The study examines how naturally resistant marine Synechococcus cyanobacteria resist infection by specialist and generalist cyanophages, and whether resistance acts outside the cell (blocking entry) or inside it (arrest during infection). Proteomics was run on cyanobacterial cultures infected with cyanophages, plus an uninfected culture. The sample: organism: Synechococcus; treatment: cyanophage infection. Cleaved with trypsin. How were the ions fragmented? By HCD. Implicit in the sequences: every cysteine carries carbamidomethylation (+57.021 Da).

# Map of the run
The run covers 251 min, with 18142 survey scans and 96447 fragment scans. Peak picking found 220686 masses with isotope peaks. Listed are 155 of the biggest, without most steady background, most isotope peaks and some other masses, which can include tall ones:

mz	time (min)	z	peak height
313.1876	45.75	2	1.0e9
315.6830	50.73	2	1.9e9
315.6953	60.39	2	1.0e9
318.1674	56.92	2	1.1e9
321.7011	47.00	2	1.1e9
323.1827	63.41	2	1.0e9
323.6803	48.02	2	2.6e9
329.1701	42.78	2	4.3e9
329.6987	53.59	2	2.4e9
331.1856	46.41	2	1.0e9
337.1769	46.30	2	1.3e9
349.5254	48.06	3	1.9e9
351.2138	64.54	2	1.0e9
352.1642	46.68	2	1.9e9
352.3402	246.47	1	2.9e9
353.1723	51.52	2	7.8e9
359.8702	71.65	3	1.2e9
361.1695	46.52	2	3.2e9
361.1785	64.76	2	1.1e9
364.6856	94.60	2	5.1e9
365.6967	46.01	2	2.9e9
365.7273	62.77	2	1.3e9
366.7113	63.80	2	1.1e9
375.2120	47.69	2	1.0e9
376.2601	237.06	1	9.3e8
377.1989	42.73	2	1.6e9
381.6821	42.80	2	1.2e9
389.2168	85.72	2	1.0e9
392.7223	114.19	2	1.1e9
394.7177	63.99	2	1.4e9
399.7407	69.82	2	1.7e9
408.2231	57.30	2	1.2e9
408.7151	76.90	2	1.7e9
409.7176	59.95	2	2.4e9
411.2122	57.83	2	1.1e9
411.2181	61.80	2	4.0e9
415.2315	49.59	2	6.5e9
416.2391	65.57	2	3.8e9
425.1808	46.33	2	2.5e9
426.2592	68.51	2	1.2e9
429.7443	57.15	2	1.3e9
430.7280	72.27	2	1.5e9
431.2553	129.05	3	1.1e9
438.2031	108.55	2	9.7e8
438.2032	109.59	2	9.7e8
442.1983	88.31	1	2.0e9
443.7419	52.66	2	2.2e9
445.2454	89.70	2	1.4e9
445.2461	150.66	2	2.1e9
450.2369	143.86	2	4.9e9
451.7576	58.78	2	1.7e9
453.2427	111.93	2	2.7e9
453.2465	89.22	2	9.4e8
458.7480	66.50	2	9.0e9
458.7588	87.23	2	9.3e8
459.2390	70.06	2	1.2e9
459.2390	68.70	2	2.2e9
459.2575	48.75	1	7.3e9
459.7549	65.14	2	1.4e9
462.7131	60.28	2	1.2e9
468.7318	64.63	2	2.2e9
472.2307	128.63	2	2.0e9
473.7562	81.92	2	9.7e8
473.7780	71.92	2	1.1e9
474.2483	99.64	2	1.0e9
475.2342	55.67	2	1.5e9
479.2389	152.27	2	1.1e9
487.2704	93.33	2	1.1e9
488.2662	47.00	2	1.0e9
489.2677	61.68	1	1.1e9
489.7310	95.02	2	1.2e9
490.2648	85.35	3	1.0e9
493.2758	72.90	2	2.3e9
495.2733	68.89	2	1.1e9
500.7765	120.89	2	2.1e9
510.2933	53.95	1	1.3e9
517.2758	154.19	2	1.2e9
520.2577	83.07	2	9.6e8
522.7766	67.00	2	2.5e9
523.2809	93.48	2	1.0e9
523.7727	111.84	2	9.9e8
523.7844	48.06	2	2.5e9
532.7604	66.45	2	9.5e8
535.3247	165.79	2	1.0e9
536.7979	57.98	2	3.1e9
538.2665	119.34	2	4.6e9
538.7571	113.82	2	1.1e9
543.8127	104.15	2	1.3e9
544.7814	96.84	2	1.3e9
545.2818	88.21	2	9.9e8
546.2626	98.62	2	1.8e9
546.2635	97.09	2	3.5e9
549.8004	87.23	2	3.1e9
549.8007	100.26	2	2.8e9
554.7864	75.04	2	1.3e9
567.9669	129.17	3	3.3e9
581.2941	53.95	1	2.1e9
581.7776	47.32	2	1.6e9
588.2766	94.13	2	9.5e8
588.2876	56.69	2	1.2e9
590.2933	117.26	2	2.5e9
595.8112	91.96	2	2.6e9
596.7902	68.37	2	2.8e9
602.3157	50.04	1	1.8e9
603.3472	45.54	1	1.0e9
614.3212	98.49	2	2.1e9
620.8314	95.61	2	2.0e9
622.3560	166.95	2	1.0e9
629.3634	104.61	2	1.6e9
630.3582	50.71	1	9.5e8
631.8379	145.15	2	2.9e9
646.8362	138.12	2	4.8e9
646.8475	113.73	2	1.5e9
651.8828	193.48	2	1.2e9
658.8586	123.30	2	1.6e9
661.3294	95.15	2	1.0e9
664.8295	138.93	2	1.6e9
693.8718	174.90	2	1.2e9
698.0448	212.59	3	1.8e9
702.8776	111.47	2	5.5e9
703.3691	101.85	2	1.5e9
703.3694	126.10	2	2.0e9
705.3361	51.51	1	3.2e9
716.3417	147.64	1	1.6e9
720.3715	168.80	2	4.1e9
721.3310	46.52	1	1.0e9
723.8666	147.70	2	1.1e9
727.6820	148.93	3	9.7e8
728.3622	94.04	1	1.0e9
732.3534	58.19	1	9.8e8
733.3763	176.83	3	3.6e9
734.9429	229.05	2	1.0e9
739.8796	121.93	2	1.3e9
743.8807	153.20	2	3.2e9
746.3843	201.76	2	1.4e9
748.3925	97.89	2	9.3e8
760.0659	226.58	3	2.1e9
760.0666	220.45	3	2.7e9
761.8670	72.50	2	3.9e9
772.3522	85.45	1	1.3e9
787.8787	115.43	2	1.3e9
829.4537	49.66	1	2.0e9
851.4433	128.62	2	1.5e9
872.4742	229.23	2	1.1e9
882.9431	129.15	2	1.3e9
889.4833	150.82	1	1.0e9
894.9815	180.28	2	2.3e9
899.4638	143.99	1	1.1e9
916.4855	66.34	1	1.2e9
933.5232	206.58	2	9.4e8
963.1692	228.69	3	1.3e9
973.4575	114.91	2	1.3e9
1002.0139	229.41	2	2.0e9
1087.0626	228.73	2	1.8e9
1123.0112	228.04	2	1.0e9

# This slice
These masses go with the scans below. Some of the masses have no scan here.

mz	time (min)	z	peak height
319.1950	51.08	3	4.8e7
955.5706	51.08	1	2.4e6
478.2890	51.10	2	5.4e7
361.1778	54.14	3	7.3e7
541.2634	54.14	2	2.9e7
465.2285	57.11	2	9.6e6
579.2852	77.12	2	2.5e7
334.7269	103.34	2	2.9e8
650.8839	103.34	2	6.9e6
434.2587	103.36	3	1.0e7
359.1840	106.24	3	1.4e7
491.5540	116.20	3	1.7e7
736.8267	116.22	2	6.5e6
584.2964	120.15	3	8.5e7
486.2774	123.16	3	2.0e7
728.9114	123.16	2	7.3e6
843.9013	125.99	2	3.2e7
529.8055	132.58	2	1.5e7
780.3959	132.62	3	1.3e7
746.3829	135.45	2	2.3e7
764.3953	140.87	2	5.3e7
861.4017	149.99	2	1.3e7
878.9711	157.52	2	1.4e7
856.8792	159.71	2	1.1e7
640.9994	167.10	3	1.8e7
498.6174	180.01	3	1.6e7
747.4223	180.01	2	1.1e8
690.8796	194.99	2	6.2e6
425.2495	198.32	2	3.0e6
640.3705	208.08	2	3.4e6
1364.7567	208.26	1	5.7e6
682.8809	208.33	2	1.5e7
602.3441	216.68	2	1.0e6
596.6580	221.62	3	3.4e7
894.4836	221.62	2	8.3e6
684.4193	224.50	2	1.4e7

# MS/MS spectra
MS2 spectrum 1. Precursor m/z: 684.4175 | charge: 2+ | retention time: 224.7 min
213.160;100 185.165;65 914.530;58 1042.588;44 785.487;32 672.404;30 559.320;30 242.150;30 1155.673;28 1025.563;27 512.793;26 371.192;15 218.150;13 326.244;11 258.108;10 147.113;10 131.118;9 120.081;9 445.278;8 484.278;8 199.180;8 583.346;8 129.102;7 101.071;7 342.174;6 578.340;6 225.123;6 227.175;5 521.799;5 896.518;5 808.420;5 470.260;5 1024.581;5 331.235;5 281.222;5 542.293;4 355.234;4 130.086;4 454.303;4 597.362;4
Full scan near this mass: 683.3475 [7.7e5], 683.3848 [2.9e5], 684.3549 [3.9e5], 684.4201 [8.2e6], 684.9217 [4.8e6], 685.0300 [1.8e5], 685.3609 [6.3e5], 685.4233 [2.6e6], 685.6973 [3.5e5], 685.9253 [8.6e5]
Suggested sequence: VLIQELINNIAK
Certainty: 0.99
Peak annotations:
m/z 101.071: immonium Q
m/z 129.102: y1-H2O
m/z 130.086: y1-NH3
m/z 147.113: y1
m/z 185.165: a2
m/z 199.180: internal-LI-CO
m/z 213.160: b2
m/z 218.150: y2
m/z 227.175: internal-LI
m/z 242.150: internal-IQ
m/z 258.108: internal-QE
m/z 326.244: b3
m/z 331.235: y3
m/z 355.234: internal-LIQ
m/z 371.192: internal-IQE
m/z 445.278: y4
m/z 454.303: b4
m/z 470.260: internal-ELIN
m/z 484.278: internal-LIQE
m/z 512.793: y9-H2O++
m/z 521.799: y9++
m/z 542.293: y5-NH3
m/z 559.320: y5
m/z 578.340: y10++
m/z 583.346: b5
m/z 672.404: y6
m/z 785.487: y7
m/z 896.518: y8-H2O
m/z 914.530: y8
m/z 1024.581: y9-H2O
m/z 1025.563: y9-NH3
m/z 1042.588: y9
m/z 1155.673: y10

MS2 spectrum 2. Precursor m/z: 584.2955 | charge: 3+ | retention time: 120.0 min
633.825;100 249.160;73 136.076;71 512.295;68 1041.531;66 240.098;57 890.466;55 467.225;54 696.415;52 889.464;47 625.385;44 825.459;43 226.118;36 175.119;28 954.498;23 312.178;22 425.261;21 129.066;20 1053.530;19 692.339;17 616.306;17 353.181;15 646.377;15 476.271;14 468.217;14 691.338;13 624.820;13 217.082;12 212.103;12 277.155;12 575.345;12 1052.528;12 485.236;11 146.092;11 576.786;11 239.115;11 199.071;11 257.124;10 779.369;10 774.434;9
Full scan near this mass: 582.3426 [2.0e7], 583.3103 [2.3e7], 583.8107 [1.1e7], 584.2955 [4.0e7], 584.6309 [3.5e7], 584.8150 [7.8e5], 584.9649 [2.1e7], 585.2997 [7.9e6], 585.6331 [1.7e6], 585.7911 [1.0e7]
Suggested sequence: not identified

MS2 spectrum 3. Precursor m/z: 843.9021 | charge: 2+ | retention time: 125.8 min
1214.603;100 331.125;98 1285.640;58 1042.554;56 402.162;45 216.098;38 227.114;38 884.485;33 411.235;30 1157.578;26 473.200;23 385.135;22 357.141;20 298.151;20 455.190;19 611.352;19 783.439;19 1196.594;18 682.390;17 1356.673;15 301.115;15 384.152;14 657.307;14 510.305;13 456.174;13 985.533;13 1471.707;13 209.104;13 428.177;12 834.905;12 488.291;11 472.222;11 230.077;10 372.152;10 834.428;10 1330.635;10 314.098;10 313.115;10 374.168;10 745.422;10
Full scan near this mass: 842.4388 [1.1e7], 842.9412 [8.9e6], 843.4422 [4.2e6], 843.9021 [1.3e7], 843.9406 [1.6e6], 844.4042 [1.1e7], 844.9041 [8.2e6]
Suggested sequence: TNDAAGDGTTTATVLAHA
Certainty: 0.99
Peak annotations:
m/z 209.104: y2-H2O
m/z 216.098: b2
m/z 227.114: y2
m/z 230.077: internal-ND
m/z 298.151: y3
m/z 301.115: internal-NDA
m/z 313.115: b3-H2O
m/z 314.098: b3-NH3
m/z 331.125: b3
m/z 372.152: internal-NDAA
m/z 374.168: a4
m/z 384.152: b4-H2O
m/z 385.135: b4-NH3
m/z 402.162: b4
m/z 411.235: y4
m/z 455.190: b5-H2O
m/z 456.174: b5-NH3
m/z 473.200: b5
m/z 510.305: y5
m/z 611.352: y6
m/z 682.390: y7
m/z 783.439: y8
m/z 884.485: y9
m/z 985.533: y10
m/z 1042.554: y11
m/z 1157.578: y12
m/z 1196.594: y13-H2O
m/z 1214.603: y13
m/z 1285.640: y14
m/z 1356.673: y15
m/z 1471.707: y16

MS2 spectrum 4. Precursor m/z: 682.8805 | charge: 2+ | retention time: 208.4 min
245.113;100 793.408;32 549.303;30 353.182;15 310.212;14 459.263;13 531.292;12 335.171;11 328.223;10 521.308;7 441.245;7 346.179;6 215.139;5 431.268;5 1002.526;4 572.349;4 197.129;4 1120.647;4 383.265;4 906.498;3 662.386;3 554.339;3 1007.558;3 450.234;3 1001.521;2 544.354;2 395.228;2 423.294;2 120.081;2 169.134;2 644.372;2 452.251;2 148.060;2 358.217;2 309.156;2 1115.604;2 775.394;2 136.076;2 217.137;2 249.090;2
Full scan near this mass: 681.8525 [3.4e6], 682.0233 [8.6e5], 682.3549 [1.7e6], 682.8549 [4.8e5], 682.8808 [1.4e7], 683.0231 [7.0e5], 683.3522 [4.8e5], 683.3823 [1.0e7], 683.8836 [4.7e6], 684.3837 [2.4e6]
Suggested sequence: LTLMIPGPTPVPE
Certainty: 0.99
Peak annotations:
m/z 148.060: y1
m/z 197.129: b2-H2O
m/z 215.139: b2
m/z 245.113: y2
m/z 310.212: b3-H2O
m/z 328.223: b3
m/z 346.179: internal-TLM
m/z 353.182: internal-PGPT
m/z 358.217: internal-LMI
m/z 395.228: internal-PTPV
m/z 431.268: a4
m/z 450.234: internal-PGPTP
m/z 459.263: b4
m/z 544.354: a5
m/z 549.303: internal-PGPTPV
m/z 554.339: b5-H2O
m/z 572.349: b5
m/z 775.394: y8-H2O
m/z 793.408: y8
m/z 906.498: y9
m/z 1120.647: b11

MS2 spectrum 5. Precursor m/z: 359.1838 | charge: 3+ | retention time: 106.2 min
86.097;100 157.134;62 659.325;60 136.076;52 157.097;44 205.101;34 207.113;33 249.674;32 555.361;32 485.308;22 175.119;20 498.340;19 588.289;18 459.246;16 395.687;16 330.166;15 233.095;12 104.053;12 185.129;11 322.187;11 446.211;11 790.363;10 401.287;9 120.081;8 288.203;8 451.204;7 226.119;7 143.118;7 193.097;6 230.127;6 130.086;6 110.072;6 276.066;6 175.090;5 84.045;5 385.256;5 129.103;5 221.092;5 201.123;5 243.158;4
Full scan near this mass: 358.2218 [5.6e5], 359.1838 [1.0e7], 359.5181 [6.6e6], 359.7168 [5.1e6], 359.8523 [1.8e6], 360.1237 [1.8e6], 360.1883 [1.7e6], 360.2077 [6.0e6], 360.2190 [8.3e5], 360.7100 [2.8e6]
Suggested sequence: ALTMAEHFR
Certainty: 0.99
Peak annotations:
m/z 84.045: immonium E-H2O
m/z 86.097: immonium L/I
m/z 104.053: immonium M
m/z 110.072: immonium H
m/z 120.081: immonium F
m/z 157.134: a2
m/z 175.119: y1
m/z 185.129: b2
m/z 205.101: internal-TM-CO
m/z 230.127: y3++
m/z 233.095: internal-TM
m/z 322.187: y2
m/z 330.166: y5++
m/z 395.687: y6++
m/z 446.211: y7++
m/z 459.246: y3
m/z 588.289: y4
m/z 659.325: y5
m/z 790.363: y6

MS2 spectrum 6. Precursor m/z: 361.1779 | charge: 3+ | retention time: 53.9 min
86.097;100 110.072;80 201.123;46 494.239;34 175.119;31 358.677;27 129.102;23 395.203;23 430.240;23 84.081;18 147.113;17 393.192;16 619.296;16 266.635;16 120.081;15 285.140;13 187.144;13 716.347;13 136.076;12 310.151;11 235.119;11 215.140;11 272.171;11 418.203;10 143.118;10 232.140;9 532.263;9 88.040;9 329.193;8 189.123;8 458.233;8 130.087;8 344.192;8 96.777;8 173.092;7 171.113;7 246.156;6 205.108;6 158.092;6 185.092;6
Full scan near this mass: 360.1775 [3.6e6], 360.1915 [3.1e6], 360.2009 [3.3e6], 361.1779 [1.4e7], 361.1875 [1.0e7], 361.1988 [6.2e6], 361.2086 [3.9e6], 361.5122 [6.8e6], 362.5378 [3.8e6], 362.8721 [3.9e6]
Suggested sequence: DIHPSHYGR
Certainty: 0.99
Peak annotations:
m/z 86.097: immonium L/I
m/z 88.040: a1
m/z 110.072: immonium H
m/z 136.076: immonium Y
m/z 158.092: y1-NH3
m/z 175.119: y1
m/z 185.092: internal-PS
m/z 201.123: a2
m/z 232.140: y2
m/z 235.119: internal-HP
m/z 266.635: y4++
m/z 285.140: y7+++
m/z 310.151: y5++
m/z 358.677: y6++
m/z 395.203: y3
m/z 418.203: y7-H2O++
m/z 532.263: y4
m/z 619.296: y5
m/z 716.347: y6

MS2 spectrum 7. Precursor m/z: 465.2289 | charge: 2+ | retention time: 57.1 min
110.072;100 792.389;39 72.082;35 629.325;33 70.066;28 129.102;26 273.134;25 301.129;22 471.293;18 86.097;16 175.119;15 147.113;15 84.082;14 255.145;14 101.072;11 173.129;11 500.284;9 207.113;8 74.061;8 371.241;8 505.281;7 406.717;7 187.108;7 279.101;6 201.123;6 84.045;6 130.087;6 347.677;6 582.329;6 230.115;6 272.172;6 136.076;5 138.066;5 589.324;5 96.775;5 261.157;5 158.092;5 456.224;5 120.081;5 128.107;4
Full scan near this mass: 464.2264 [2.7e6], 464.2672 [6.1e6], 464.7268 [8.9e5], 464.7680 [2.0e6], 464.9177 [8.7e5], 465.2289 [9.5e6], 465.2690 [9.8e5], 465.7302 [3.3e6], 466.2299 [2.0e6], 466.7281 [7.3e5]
Suggested sequence: HYEEVPR
Certainty: 0.99
Peak annotations:
m/z 70.066: immonium P
m/z 72.082: immonium V
m/z 84.045: immonium E-H2O
m/z 110.072: immonium H
m/z 136.076: immonium Y
m/z 158.092: y1-NH3
m/z 175.119: y1
m/z 255.145: y2-NH3
m/z 272.172: y2
m/z 273.134: a2
m/z 301.129: b2
m/z 371.241: y3
m/z 456.224: parent-H2O++
m/z 500.284: y4
m/z 629.325: y5
m/z 792.389: y6

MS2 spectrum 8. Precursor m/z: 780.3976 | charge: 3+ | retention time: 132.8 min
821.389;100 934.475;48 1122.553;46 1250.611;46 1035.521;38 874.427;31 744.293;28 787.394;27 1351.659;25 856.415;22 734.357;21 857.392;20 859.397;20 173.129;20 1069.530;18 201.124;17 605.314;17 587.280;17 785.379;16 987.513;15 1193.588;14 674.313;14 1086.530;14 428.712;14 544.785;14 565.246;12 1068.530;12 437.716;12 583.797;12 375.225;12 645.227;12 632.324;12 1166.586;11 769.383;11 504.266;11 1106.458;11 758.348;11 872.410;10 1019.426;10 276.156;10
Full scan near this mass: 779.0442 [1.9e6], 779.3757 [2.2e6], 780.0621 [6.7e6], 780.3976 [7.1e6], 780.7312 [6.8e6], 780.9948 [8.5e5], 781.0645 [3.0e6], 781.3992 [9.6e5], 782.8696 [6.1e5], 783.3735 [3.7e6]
Suggested sequence: GSGKEQSISITGASTLSDNEVEK picked at isotope +2
Certainty: 0.85
Lower-ranked matches: another sequence or form (0.15)
Peak annotations:
m/z 276.156: y2
m/z 375.225: y3
m/z 428.712: b9-H2O++
m/z 437.716: b9++
m/z 504.266: y4
m/z 544.785: b11++
m/z 587.280: b6
m/z 674.313: b7
m/z 769.383: b8-H2O
m/z 787.394: b8
m/z 856.415: b9-H2O
m/z 857.392: b9-NH3
m/z 874.427: b9
m/z 987.513: b10
m/z 1068.530: y20++

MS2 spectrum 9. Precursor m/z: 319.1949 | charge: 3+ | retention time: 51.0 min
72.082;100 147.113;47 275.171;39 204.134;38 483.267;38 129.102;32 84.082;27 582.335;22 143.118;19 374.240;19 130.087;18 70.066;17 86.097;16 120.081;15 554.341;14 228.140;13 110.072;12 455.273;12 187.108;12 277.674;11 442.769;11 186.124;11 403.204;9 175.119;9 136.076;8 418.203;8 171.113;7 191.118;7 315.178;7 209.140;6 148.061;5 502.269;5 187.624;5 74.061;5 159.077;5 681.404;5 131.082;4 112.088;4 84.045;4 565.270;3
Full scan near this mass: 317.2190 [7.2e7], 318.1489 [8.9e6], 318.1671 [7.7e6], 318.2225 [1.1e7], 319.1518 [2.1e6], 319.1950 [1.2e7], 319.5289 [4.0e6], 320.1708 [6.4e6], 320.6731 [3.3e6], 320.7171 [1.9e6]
Suggested sequence: ASRPAVVAGK
Certainty: 0.99
Peak annotations:
m/z 70.066: immonium P
m/z 72.082: immonium V
m/z 74.061: y1++
m/z 84.082: immonium K-NH3
m/z 112.088: immonium R-NH3
m/z 129.102: y1-H2O
m/z 130.087: y1-NH3
m/z 131.082: a2
m/z 143.118: internal-AV-CO
m/z 147.113: y1
m/z 159.077: b2
m/z 171.113: internal-AV
m/z 186.124: y2-H2O
m/z 187.108: y2-NH3
m/z 187.624: y4++
m/z 204.134: y2
m/z 275.171: y3
m/z 315.178: b3
m/z 374.240: y4
m/z 442.769: y9++
m/z 455.273: a5
m/z 483.267: b5
m/z 554.341: a6
m/z 582.335: b6
m/z 681.404: b7

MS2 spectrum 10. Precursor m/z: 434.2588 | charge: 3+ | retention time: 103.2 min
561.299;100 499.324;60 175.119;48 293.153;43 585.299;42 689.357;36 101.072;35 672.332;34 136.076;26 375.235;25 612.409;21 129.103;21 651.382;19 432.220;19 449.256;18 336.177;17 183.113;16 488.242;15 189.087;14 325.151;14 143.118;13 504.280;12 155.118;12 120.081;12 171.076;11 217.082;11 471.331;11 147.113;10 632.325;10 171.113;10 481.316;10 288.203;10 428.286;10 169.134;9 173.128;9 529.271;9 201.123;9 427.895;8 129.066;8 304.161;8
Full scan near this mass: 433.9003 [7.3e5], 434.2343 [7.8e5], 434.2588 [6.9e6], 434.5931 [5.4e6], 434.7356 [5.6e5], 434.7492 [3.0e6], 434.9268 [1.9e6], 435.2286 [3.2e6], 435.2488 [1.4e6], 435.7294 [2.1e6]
Suggested sequence: KVTVAIQGESLR
Certainty: 0.99
Peak annotations:
m/z 101.072: immonium Q
m/z 143.118: internal-VA-CO
m/z 171.113: internal-VA
m/z 173.128: internal-VT-CO
m/z 175.119: y1
m/z 183.113: internal-VT-H2O
m/z 189.087: internal-ES-CO
m/z 201.123: internal-VT
m/z 217.082: internal-ES
m/z 288.203: y2
m/z 336.177: y6-H2O++
m/z 375.235: y3
m/z 428.286: b4
m/z 471.331: a5
m/z 481.316: b5-H2O
m/z 499.324: b5
m/z 504.280: y4
m/z 561.299: y5
m/z 612.409: b6
m/z 672.332: y6-NH3
m/z 689.357: y6

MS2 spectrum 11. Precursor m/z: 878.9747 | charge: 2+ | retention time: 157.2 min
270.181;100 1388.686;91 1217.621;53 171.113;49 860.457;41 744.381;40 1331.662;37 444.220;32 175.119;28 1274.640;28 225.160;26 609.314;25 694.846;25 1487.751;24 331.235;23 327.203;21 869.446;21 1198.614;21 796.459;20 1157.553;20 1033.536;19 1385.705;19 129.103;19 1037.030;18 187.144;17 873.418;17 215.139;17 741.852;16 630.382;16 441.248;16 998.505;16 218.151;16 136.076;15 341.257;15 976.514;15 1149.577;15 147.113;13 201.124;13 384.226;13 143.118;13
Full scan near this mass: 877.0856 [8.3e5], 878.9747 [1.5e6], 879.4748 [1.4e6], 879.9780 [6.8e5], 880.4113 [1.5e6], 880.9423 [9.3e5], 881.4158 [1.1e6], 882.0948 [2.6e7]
Suggested sequence: VAVVGGGPAGSCAAE(+14.02)TLVK
Certainty: 0.35
Lower-ranked matches: another sequence or form (0.65)
Peak annotations:
m/z 129.103: y1-H2O
m/z 143.118: a2
m/z 147.113: y1
m/z 171.113: b2
m/z 187.144: internal-TL-CO
m/z 215.139: internal-TL
m/z 270.181: b3
m/z 327.203: internal-AVVG
m/z 341.257: y3-H2O
m/z 609.314: y12++
m/z 694.846: y15++
m/z 744.381: y16++
m/z 1217.621: y12
m/z 1274.640: y13
m/z 1331.662: y14
m/z 1388.686: y15
m/z 1487.751: y16

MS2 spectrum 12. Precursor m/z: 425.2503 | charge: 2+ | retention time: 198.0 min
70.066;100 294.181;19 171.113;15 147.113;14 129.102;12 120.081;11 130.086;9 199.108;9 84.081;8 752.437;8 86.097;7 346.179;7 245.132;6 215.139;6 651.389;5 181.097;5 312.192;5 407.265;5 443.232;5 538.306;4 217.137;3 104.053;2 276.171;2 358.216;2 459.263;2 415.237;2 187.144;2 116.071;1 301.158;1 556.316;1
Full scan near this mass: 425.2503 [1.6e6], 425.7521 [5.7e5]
Suggested sequence: PTLMLFK
Certainty: 0.75
Lower-ranked matches: PTLMIFK (0.25)
I/L variants: identical fragment masses.
Peak annotations (best match):
m/z 70.066: immonium P
m/z 84.081: immonium K-NH3
m/z 86.097: immonium L/I
m/z 104.053: immonium M
m/z 120.081: immonium F
m/z 129.102: y1-H2O
m/z 130.086: y1-NH3
m/z 147.113: y1
m/z 171.113: a2
m/z 181.097: b2-H2O
m/z 187.144: internal-TL-CO
m/z 199.108: b2
m/z 215.139: internal-TL
m/z 217.137: internal-LM-CO
m/z 245.132: internal-LM
m/z 276.171: y2-H2O
m/z 294.181: y2
m/z 312.192: b3
m/z 346.179: internal-TLM
m/z 358.216: internal-LML
m/z 407.265: y3
m/z 415.237: a4
m/z 443.232: b4
m/z 459.263: internal-TLML
m/z 538.306: y4
m/z 556.316: b5
m/z 651.389: y5
m/z 752.437: y6

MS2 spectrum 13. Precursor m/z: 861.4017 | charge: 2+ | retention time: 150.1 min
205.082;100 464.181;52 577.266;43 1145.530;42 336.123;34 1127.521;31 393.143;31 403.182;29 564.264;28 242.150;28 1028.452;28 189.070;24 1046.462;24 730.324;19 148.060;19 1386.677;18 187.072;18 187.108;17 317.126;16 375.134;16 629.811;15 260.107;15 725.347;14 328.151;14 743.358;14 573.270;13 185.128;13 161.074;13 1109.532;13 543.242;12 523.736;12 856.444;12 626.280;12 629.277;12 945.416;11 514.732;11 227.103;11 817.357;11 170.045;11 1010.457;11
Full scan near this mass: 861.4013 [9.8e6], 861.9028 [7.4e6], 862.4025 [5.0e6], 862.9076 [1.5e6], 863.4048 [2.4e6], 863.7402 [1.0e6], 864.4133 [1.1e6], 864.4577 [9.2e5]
Suggested sequence: VSTDPETSQTVIAGMGE
Certainty: 0.99
Peak annotations:
m/z 148.060: y1
m/z 161.074: internal-GM-CO
m/z 185.128: internal-IA
m/z 187.072: y2-H2O
m/z 187.108: b2
m/z 189.070: internal-GM
m/z 205.082: y2
m/z 227.103: internal-PE
m/z 242.150: internal-IAG
m/z 260.107: internal-AGM
m/z 317.126: internal-AGMG
m/z 328.151: internal-PET
m/z 336.123: y3
m/z 375.134: y4-H2O
m/z 393.143: y4
m/z 403.182: b4
m/z 464.181: y5
m/z 543.242: internal-PETSQ
m/z 577.266: y6
m/z 629.277: b6
m/z 730.324: b7
m/z 817.357: b8
m/z 945.416: b9
m/z 1028.452: b10-H2O
m/z 1046.462: b10
m/z 1127.521: b11-H2O
m/z 1145.530: b11
m/z 1386.677: b14

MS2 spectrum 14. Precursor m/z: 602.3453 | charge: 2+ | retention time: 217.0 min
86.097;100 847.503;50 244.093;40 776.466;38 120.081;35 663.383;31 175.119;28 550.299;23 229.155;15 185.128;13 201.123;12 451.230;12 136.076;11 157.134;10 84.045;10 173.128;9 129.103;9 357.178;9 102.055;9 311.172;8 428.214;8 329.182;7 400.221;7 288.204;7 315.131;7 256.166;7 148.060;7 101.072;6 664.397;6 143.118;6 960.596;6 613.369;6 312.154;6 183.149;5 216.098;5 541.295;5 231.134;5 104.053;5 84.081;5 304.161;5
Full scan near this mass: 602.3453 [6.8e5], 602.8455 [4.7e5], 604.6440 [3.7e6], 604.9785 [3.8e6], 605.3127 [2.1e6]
Suggested sequence: none found

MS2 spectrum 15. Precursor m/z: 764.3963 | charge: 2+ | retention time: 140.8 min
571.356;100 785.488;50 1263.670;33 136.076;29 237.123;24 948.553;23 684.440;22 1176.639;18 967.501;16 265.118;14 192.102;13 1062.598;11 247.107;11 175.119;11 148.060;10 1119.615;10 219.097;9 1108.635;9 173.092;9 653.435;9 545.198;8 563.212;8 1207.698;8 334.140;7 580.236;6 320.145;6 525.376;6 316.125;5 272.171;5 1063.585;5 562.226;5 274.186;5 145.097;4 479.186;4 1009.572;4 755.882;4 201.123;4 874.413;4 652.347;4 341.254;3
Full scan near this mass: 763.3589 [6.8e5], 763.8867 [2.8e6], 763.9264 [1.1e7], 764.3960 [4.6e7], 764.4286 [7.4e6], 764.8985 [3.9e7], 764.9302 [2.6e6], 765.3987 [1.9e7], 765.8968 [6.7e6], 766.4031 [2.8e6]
Suggested sequence: none found

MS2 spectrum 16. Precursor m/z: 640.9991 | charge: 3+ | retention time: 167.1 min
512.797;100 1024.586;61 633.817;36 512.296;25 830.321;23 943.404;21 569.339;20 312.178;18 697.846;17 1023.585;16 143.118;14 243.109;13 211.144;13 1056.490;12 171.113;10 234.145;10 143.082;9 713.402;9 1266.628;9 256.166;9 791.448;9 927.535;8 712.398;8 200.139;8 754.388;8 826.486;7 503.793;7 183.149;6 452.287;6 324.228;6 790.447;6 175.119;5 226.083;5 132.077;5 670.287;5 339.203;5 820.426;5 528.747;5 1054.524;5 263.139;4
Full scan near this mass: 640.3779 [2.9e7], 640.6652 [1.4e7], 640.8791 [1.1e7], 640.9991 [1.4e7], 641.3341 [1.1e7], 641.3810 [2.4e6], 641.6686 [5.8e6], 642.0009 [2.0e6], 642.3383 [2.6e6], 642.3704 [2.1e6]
Suggested sequence: GLNGLEAPLLICNEDHR
Certainty: 0.90
Peak annotations:
m/z 143.118: a2
m/z 171.113: b2
m/z 175.119: y1
m/z 312.178: y2
m/z 324.228: internal-PLL
m/z 528.747: y8++
m/z 633.817: y10++
m/z 670.287: y5
m/z 830.321: y6
m/z 943.404: y7
m/z 1056.490: y8
m/z 1266.628: y10

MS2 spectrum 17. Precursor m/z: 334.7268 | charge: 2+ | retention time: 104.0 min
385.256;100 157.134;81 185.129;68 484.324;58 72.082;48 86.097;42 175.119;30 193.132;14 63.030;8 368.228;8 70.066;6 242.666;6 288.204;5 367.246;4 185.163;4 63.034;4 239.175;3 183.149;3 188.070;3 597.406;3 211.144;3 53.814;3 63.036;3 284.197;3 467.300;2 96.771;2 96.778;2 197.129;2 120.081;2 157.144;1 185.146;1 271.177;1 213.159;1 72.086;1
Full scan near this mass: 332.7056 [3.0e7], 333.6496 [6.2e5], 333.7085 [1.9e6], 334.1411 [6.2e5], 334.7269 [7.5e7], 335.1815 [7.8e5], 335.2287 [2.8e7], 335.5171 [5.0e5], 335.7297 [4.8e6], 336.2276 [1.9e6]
Suggested sequence: unidentified

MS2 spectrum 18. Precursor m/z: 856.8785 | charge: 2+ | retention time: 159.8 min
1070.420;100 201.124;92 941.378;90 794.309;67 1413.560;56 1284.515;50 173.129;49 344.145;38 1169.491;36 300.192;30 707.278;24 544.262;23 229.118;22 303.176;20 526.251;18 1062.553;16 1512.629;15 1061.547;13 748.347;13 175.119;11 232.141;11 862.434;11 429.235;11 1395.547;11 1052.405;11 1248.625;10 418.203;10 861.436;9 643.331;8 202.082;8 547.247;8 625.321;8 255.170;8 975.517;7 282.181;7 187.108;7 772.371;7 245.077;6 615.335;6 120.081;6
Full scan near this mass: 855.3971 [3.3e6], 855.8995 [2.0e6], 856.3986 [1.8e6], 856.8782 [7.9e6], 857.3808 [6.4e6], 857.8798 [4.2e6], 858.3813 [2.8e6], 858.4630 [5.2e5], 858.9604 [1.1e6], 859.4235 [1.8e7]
Suggested sequence: not identified

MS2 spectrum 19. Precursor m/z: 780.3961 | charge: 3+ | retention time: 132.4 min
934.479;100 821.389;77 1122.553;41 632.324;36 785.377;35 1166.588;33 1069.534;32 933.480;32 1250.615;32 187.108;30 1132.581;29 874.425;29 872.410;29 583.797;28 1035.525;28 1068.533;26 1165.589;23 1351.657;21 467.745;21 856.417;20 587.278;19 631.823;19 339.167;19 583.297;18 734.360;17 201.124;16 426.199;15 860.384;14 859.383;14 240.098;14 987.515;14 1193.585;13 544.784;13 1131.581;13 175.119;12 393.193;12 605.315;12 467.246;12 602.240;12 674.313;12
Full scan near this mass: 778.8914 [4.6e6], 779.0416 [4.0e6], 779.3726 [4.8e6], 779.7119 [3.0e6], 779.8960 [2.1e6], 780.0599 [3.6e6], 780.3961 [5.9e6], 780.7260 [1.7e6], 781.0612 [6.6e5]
Suggested sequence: GSGKEQSISITGASTLSDNEVEK picked at isotope +2
Certainty: 0.85
Lower-ranked matches: another sequence or form (0.15)
Peak annotations:
m/z 544.784: b11++
m/z 587.278: b6
m/z 674.313: b7
m/z 856.417: b9-H2O
m/z 874.425: b9
m/z 987.515: b10
m/z 1068.533: y20++
m/z 1131.581: y22-H2O++

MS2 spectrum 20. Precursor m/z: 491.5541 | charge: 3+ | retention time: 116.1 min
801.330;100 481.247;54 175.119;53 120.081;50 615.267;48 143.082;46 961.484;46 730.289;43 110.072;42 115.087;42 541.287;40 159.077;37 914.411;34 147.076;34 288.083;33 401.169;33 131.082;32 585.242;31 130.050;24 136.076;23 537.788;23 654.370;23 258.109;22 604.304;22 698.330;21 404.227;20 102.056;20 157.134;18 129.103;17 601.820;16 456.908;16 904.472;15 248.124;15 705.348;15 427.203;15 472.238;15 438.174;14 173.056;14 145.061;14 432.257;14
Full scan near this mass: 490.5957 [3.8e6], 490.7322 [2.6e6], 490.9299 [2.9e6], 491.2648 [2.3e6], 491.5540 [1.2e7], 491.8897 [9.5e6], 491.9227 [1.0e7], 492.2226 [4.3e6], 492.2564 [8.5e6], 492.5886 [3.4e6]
Suggested sequence: TGN(+0.98)GDLIADGMHDR
Certainty: 0.90
Peak annotations:
m/z 110.072: immonium H
m/z 131.082: a2
m/z 159.077: b2
m/z 175.119: y1
m/z 288.083: internal-N(+0.98)GD
m/z 401.169: y7++
m/z 427.203: y3
m/z 615.267: y5
m/z 730.289: y6
m/z 801.330: y7
m/z 914.411: y8

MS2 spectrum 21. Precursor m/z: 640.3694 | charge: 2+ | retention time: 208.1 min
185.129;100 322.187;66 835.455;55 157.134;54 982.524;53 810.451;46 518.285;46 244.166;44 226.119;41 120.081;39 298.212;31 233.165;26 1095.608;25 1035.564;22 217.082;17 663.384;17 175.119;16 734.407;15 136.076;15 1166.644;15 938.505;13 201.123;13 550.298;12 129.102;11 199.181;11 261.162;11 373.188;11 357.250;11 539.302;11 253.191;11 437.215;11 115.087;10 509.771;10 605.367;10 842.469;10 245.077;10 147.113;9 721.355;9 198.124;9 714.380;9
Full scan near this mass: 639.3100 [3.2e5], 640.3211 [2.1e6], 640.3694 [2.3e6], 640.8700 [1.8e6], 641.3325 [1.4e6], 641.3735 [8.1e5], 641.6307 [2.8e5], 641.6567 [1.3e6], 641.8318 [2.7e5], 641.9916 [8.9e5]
Suggested sequence: IALFTETFLPK
Certainty: 0.99
Peak annotations:
m/z 120.081: immonium F
m/z 129.102: y1-H2O
m/z 147.113: y1
m/z 157.134: a2
m/z 185.129: b2
m/z 233.165: internal-LF-CO
m/z 244.166: y2
m/z 261.162: internal-LF
m/z 298.212: b3
m/z 357.250: y3
m/z 539.302: y9-H2O++
m/z 605.367: y5
m/z 734.407: y6
m/z 835.455: y7
m/z 982.524: y8
m/z 1095.608: y9
m/z 1166.644: y10

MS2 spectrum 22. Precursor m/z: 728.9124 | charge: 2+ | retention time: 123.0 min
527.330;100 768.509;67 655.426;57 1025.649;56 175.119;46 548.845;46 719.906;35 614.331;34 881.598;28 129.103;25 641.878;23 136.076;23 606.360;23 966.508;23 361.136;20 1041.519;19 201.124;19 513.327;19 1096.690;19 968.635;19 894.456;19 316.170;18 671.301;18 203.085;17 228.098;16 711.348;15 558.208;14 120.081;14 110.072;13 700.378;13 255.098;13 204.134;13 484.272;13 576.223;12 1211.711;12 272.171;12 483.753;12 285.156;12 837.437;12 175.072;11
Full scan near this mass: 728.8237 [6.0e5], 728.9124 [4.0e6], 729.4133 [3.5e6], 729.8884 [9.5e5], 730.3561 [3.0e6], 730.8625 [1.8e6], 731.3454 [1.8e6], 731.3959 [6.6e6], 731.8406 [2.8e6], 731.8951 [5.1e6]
Suggested sequence: SSADAGSLLKPALAR
Certainty: 0.99
Peak annotations:
m/z 175.072: b2
m/z 175.119: y1
m/z 201.124: internal-SL
m/z 228.098: b3-H2O
m/z 361.136: b4
m/z 513.327: y10++
m/z 527.330: y5
m/z 548.845: y11++
m/z 576.223: b7
m/z 606.360: y12++
m/z 641.878: y13++
m/z 655.426: y6
m/z 671.301: b8-H2O
m/z 719.906: parent-H2O++
m/z 768.509: y7
m/z 881.598: y8
m/z 968.635: y9
m/z 1025.649: y10
m/z 1096.690: y11
m/z 1211.711: y12

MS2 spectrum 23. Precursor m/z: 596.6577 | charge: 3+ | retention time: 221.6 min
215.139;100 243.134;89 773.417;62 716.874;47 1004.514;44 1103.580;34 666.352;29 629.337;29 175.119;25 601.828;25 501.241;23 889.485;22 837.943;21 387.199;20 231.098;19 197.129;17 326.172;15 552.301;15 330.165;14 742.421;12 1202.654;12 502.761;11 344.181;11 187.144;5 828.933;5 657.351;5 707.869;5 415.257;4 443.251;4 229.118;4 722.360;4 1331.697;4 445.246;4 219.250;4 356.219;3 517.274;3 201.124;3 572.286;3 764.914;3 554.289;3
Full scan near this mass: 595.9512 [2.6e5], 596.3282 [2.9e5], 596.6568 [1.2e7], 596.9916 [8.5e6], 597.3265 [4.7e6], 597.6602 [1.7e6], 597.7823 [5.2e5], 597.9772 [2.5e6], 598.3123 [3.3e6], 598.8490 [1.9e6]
Suggested sequence: LELTEVVDFLKNPDR
Certainty: 0.99
Peak annotations:
m/z 175.119: y1
m/z 201.124: internal-EV-CO
m/z 215.139: a2
m/z 229.118: internal-EV
m/z 231.098: internal-TE
m/z 243.134: b2
m/z 326.172: internal-ELT-H2O
m/z 330.165: internal-TEV
m/z 344.181: internal-ELT
m/z 356.219: b3
m/z 387.199: y3
m/z 443.251: internal-LTEV
m/z 445.246: y7++
m/z 501.241: y4
m/z 502.761: y8++
m/z 552.301: y9++
m/z 601.828: y10++
m/z 629.337: y5
m/z 657.351: y11-H2O++
m/z 666.352: y11++
m/z 707.869: y12-H2O++
m/z 716.874: y12++
m/z 742.421: y6
m/z 773.417: y13++
m/z 828.933: y14-H2O++
m/z 837.943: y14++
m/z 889.485: y7
m/z 1004.514: y8
m/z 1103.580: y9
m/z 1202.654: y10
m/z 1331.697: y11

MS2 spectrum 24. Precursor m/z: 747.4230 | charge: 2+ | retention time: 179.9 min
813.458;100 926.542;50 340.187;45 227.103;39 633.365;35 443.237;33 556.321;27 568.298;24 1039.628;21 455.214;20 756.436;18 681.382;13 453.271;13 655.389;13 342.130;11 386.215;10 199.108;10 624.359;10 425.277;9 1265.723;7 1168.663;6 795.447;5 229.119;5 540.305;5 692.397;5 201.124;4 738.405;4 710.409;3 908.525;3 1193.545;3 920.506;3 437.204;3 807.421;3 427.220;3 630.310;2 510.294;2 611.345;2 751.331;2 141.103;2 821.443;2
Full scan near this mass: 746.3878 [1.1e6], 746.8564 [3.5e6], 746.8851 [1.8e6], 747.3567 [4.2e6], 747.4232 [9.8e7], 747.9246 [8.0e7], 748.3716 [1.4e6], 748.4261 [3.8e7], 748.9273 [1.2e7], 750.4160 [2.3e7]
Suggested sequence: IDPELIGTVIGPGGR
Certainty: 0.99
Peak annotations:
m/z 199.108: internal-PE-CO
m/z 201.124: a2
m/z 227.103: internal-PE
m/z 229.119: b2
m/z 340.187: internal-PEL
m/z 342.130: internal-DPE
m/z 386.215: y4
m/z 427.220: a4
m/z 437.204: b4-H2O
m/z 443.237: y5
m/z 453.271: internal-PELI
m/z 455.214: b4
m/z 510.294: internal-PELIG
m/z 540.305: a5
m/z 556.321: y6
m/z 568.298: b5
m/z 611.345: internal-PELIGT
m/z 624.359: y13-H2O++
m/z 633.365: y13++
m/z 655.389: y7
m/z 681.382: b6
m/z 710.409: a7
m/z 738.405: b7
m/z 756.436: y8
m/z 795.447: y9-H2O
m/z 813.458: y9
m/z 821.443: b8-H2O
m/z 908.525: y10-H2O
m/z 920.506: b9-H2O
m/z 926.542: y10
m/z 1039.628: y11
m/z 1168.663: y12
m/z 1265.723: y13

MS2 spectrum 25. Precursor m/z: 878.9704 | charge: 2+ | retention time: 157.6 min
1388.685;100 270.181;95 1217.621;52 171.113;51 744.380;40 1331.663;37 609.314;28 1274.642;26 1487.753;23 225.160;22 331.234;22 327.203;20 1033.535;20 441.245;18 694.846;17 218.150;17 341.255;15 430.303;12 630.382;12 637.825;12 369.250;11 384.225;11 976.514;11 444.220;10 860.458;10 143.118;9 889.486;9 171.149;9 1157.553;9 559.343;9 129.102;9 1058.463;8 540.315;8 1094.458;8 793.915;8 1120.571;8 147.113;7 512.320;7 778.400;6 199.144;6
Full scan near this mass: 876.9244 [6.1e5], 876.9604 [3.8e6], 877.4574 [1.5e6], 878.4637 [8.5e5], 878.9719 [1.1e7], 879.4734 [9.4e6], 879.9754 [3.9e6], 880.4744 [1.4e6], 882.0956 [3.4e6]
Suggested sequence: VAVVGGGPAGSCAAE(+14.02)TLVK
Certainty: 0.35
Lower-ranked matches: another sequence or form (0.65)
Peak annotations:
m/z 129.102: y1-H2O
m/z 143.118: a2
m/z 147.113: y1
m/z 171.113: b2
m/z 171.149: internal-VV-CO
m/z 199.144: internal-VV
m/z 270.181: b3
m/z 327.203: internal-AVVG
m/z 341.255: y3-H2O
m/z 369.250: b4
m/z 512.320: a7
m/z 540.315: b7
m/z 609.314: y12++
m/z 637.825: y13++
m/z 694.846: y15++
m/z 744.380: y16++
m/z 793.915: y17++
m/z 1120.571: y11
m/z 1217.621: y12
m/z 1274.642: y13
m/z 1331.663: y14
m/z 1388.685: y15
m/z 1487.753: y16

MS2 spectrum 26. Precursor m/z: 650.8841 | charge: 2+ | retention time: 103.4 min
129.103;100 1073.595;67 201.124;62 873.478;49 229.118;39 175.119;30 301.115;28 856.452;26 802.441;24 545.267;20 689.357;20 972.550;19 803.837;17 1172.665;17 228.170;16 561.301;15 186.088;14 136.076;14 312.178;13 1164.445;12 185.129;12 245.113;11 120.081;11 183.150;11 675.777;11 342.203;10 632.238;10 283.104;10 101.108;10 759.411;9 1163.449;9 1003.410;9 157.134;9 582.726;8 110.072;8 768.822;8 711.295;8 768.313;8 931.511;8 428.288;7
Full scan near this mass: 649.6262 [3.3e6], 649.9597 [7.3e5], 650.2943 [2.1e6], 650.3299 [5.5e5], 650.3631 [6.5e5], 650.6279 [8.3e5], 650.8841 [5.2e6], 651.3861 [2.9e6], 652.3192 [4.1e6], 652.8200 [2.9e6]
The same neutral mass as scan 10, in a different charge state and at about the same time. Recurring here: that scan's b4, y1, y5 and y6.
Suggested sequence: KVTVAIQGESLR
Certainty: 0.99
Peak annotations:
m/z 101.108: a1
m/z 175.119: y1
m/z 228.170: b2
m/z 428.288: b4
m/z 561.301: y5
m/z 689.357: y6
m/z 802.441: y7
m/z 856.452: y8-NH3
m/z 873.478: y8
m/z 972.550: y9
m/z 1073.595: y10
m/z 1172.665: y11

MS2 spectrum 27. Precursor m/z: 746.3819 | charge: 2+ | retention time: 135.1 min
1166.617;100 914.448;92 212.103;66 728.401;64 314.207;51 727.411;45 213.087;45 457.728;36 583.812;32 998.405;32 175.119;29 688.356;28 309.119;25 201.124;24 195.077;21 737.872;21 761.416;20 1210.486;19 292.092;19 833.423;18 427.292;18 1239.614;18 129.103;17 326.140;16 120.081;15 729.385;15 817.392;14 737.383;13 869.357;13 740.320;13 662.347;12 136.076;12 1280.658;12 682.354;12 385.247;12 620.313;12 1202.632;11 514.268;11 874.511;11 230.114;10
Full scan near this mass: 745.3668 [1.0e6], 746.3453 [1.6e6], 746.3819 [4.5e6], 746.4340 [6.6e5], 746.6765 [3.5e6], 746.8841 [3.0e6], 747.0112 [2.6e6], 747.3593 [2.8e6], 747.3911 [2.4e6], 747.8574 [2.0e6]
Suggested sequence: NPNPN(+0.98)NLPVELNR
Certainty: 0.35
Lower-ranked matches: NPNPNN(+0.98)LPVELNR (0.30); NPNPNNLPVELN(+0.98)R (0.15); another sequence or form (0.20)
The fragments leave the site open.
Peak annotations (best match):
m/z 175.119: y1
m/z 195.077: b2-NH3
m/z 212.103: b2
m/z 309.119: b3-NH3
m/z 514.268: y4-NH3
m/z 583.812: y10++
m/z 727.411: y6
m/z 737.383: parent-H2O++
m/z 737.872: parent-NH3++
m/z 1166.617: y10
m/z 1280.658: y11

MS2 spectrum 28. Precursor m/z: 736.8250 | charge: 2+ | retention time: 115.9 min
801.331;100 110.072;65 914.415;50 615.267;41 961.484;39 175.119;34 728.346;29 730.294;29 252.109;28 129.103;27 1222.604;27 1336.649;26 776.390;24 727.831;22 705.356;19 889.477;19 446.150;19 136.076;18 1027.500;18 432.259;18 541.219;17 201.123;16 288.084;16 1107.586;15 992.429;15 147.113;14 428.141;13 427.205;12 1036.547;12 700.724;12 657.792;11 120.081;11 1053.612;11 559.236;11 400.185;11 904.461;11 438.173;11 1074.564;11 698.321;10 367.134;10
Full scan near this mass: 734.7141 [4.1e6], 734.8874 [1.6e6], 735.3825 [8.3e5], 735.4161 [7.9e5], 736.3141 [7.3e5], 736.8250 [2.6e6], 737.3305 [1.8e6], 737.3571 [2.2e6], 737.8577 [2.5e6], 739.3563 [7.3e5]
The same neutral mass as scan 20, at another charge and at about the same time. Recurring here: scan 20's y1, y3, y5, y6, y7 and y8.
Suggested sequence: TGN(+0.98)GDLIADGMHDR
Certainty: 0.95
Peak annotations:
m/z 110.072: immonium H
m/z 175.119: y1
m/z 288.084: internal-N(+0.98)GD
m/z 427.205: y3
m/z 428.141: b5-H2O
m/z 446.150: b5
m/z 559.236: b6
m/z 615.267: y5
m/z 657.792: y12++
m/z 730.294: y6
m/z 801.331: y7
m/z 914.415: y8
m/z 1027.500: y9

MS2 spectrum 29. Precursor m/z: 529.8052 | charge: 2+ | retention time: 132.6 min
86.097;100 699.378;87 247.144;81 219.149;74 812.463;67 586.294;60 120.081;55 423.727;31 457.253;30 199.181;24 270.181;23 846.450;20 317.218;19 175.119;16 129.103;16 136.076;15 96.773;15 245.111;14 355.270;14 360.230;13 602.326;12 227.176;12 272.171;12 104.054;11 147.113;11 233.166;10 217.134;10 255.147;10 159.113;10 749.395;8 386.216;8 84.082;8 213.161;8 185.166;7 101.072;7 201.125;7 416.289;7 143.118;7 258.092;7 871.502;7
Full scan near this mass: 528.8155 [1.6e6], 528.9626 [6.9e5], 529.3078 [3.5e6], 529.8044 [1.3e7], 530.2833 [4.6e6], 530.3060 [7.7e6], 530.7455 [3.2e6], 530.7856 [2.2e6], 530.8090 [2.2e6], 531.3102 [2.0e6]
Suggested sequence: VFIIEANPR
Certainty: 0.99
Peak annotations:
m/z 86.097: immonium L/I
m/z 120.081: immonium F
m/z 175.119: y1
m/z 199.181: internal-II-CO
m/z 219.149: a2
m/z 227.176: internal-II
m/z 247.144: b2
m/z 255.147: y2-NH3
m/z 272.171: y2
m/z 360.230: b3
m/z 386.216: y3
m/z 457.253: y4
m/z 586.294: y5
m/z 699.378: y6
m/z 812.463: y7

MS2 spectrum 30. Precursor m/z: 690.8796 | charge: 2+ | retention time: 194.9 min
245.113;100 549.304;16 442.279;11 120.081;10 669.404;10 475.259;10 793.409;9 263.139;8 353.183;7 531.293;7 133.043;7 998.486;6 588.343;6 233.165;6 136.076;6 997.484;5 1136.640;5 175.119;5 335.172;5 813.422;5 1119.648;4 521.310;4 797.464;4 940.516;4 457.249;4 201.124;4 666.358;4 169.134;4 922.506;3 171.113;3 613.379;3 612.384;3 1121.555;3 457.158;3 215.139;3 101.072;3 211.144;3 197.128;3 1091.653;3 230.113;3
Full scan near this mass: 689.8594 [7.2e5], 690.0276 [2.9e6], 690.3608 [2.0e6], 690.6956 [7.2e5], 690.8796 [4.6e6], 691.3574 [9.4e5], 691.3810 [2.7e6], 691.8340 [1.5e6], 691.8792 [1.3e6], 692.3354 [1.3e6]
Compared with scan 4, this peptide measures about 16.00 Da heavier. The peaks in common include scan 4's b2, y2 and y8. Moved by the same mass: scan 4's b4 to 475.259, b5 to 588.343, b11 to 1136.640.
Suggested sequence: LTLM(+15.99)IPGPTPVPE
Certainty: 0.80
Lower-ranked matches: another sequence or form (0.20)
Peak annotations:
m/z 197.128: b2-H2O
m/z 211.144: internal-IP
m/z 215.139: b2
m/z 245.113: y2
m/z 353.183: internal-PGPT
m/z 457.249: b4-H2O
m/z 475.259: b4
m/z 549.304: internal-PGPTPV
m/z 588.343: b5
m/z 793.409: y8
m/z 922.506: b9-H2O
m/z 940.516: b9
m/z 1136.640: b11

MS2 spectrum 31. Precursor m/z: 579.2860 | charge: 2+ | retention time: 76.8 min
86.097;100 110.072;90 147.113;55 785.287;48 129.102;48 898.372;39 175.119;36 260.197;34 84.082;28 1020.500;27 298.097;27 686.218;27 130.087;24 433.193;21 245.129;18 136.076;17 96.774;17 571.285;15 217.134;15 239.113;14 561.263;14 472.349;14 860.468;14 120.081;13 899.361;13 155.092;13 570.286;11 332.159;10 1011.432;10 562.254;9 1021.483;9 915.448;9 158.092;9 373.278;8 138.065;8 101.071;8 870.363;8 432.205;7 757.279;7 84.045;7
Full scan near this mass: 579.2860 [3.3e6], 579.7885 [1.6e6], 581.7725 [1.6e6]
Suggested sequence: HCESGDVLLK
Certainty: 0.99
Peak annotations:
m/z 84.045: immonium E-H2O
m/z 84.082: immonium K-NH3
m/z 86.097: immonium L/I
m/z 110.072: immonium H
m/z 129.102: y1-H2O
m/z 130.087: y1-NH3
m/z 147.113: y1
m/z 260.197: y2
m/z 298.097: b2
m/z 373.278: y3
m/z 472.349: y4
m/z 686.218: b6
m/z 785.287: b7
m/z 860.468: y8
m/z 898.372: b8
m/z 1020.500: y9

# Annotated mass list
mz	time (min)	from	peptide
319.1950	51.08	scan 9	ASRPAVVAGK
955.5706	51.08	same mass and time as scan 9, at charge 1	ASRPAVVAGK
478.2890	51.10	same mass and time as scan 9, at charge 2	ASRPAVVAGK
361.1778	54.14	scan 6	DIHPSHYGR
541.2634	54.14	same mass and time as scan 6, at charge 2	DIHPSHYGR
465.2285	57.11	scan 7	HYEEVPR
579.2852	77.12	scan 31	HCESGDVLLK
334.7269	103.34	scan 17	unlabelled
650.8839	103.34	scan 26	KVTVAIQGESLR
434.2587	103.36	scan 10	KVTVAIQGESLR
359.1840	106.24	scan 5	ALTMAEHFR
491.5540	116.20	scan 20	TGN(+0.98)GDLIADGMHDR
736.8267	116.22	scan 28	TGN(+0.98)GDLIADGMHDR
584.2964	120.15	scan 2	unlabelled
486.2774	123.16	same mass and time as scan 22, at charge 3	SSADAGSLLKPALAR
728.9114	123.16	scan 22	SSADAGSLLKPALAR
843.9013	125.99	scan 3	TNDAAGDGTTTATVLAHA
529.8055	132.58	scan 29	VFIIEANPR
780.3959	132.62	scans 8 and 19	GSGKEQSISITGASTLSDNEVEK picked at isotope +2
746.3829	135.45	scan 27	NPNPN(+0.98)NLPVELNR (site uncertain)
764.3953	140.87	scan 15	unlabelled
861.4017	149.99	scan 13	VSTDPETSQTVIAGMGE
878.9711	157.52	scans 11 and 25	VAVVGGGPAGSCAAE(+14.02)TLVK (only a guess)
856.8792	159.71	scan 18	unlabelled
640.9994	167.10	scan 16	GLNGLEAPLLICNEDHR
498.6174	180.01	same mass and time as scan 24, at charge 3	IDPELIGTVIGPGGR
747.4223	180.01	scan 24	IDPELIGTVIGPGGR
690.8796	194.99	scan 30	LTLM(+15.99)IPGPTPVPE (uncertain)
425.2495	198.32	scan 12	PTLMLFK (I or L uncertain)
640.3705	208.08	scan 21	IALFTETFLPK
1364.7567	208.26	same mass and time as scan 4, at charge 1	LTLMIPGPTPVPE
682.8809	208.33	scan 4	LTLMIPGPTPVPE
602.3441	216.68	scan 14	unlabelled
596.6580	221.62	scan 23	LELTEVVDFLKNPDR
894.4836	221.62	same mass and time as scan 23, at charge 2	LELTEVVDFLKNPDR
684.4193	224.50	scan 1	VLIQELINNIAK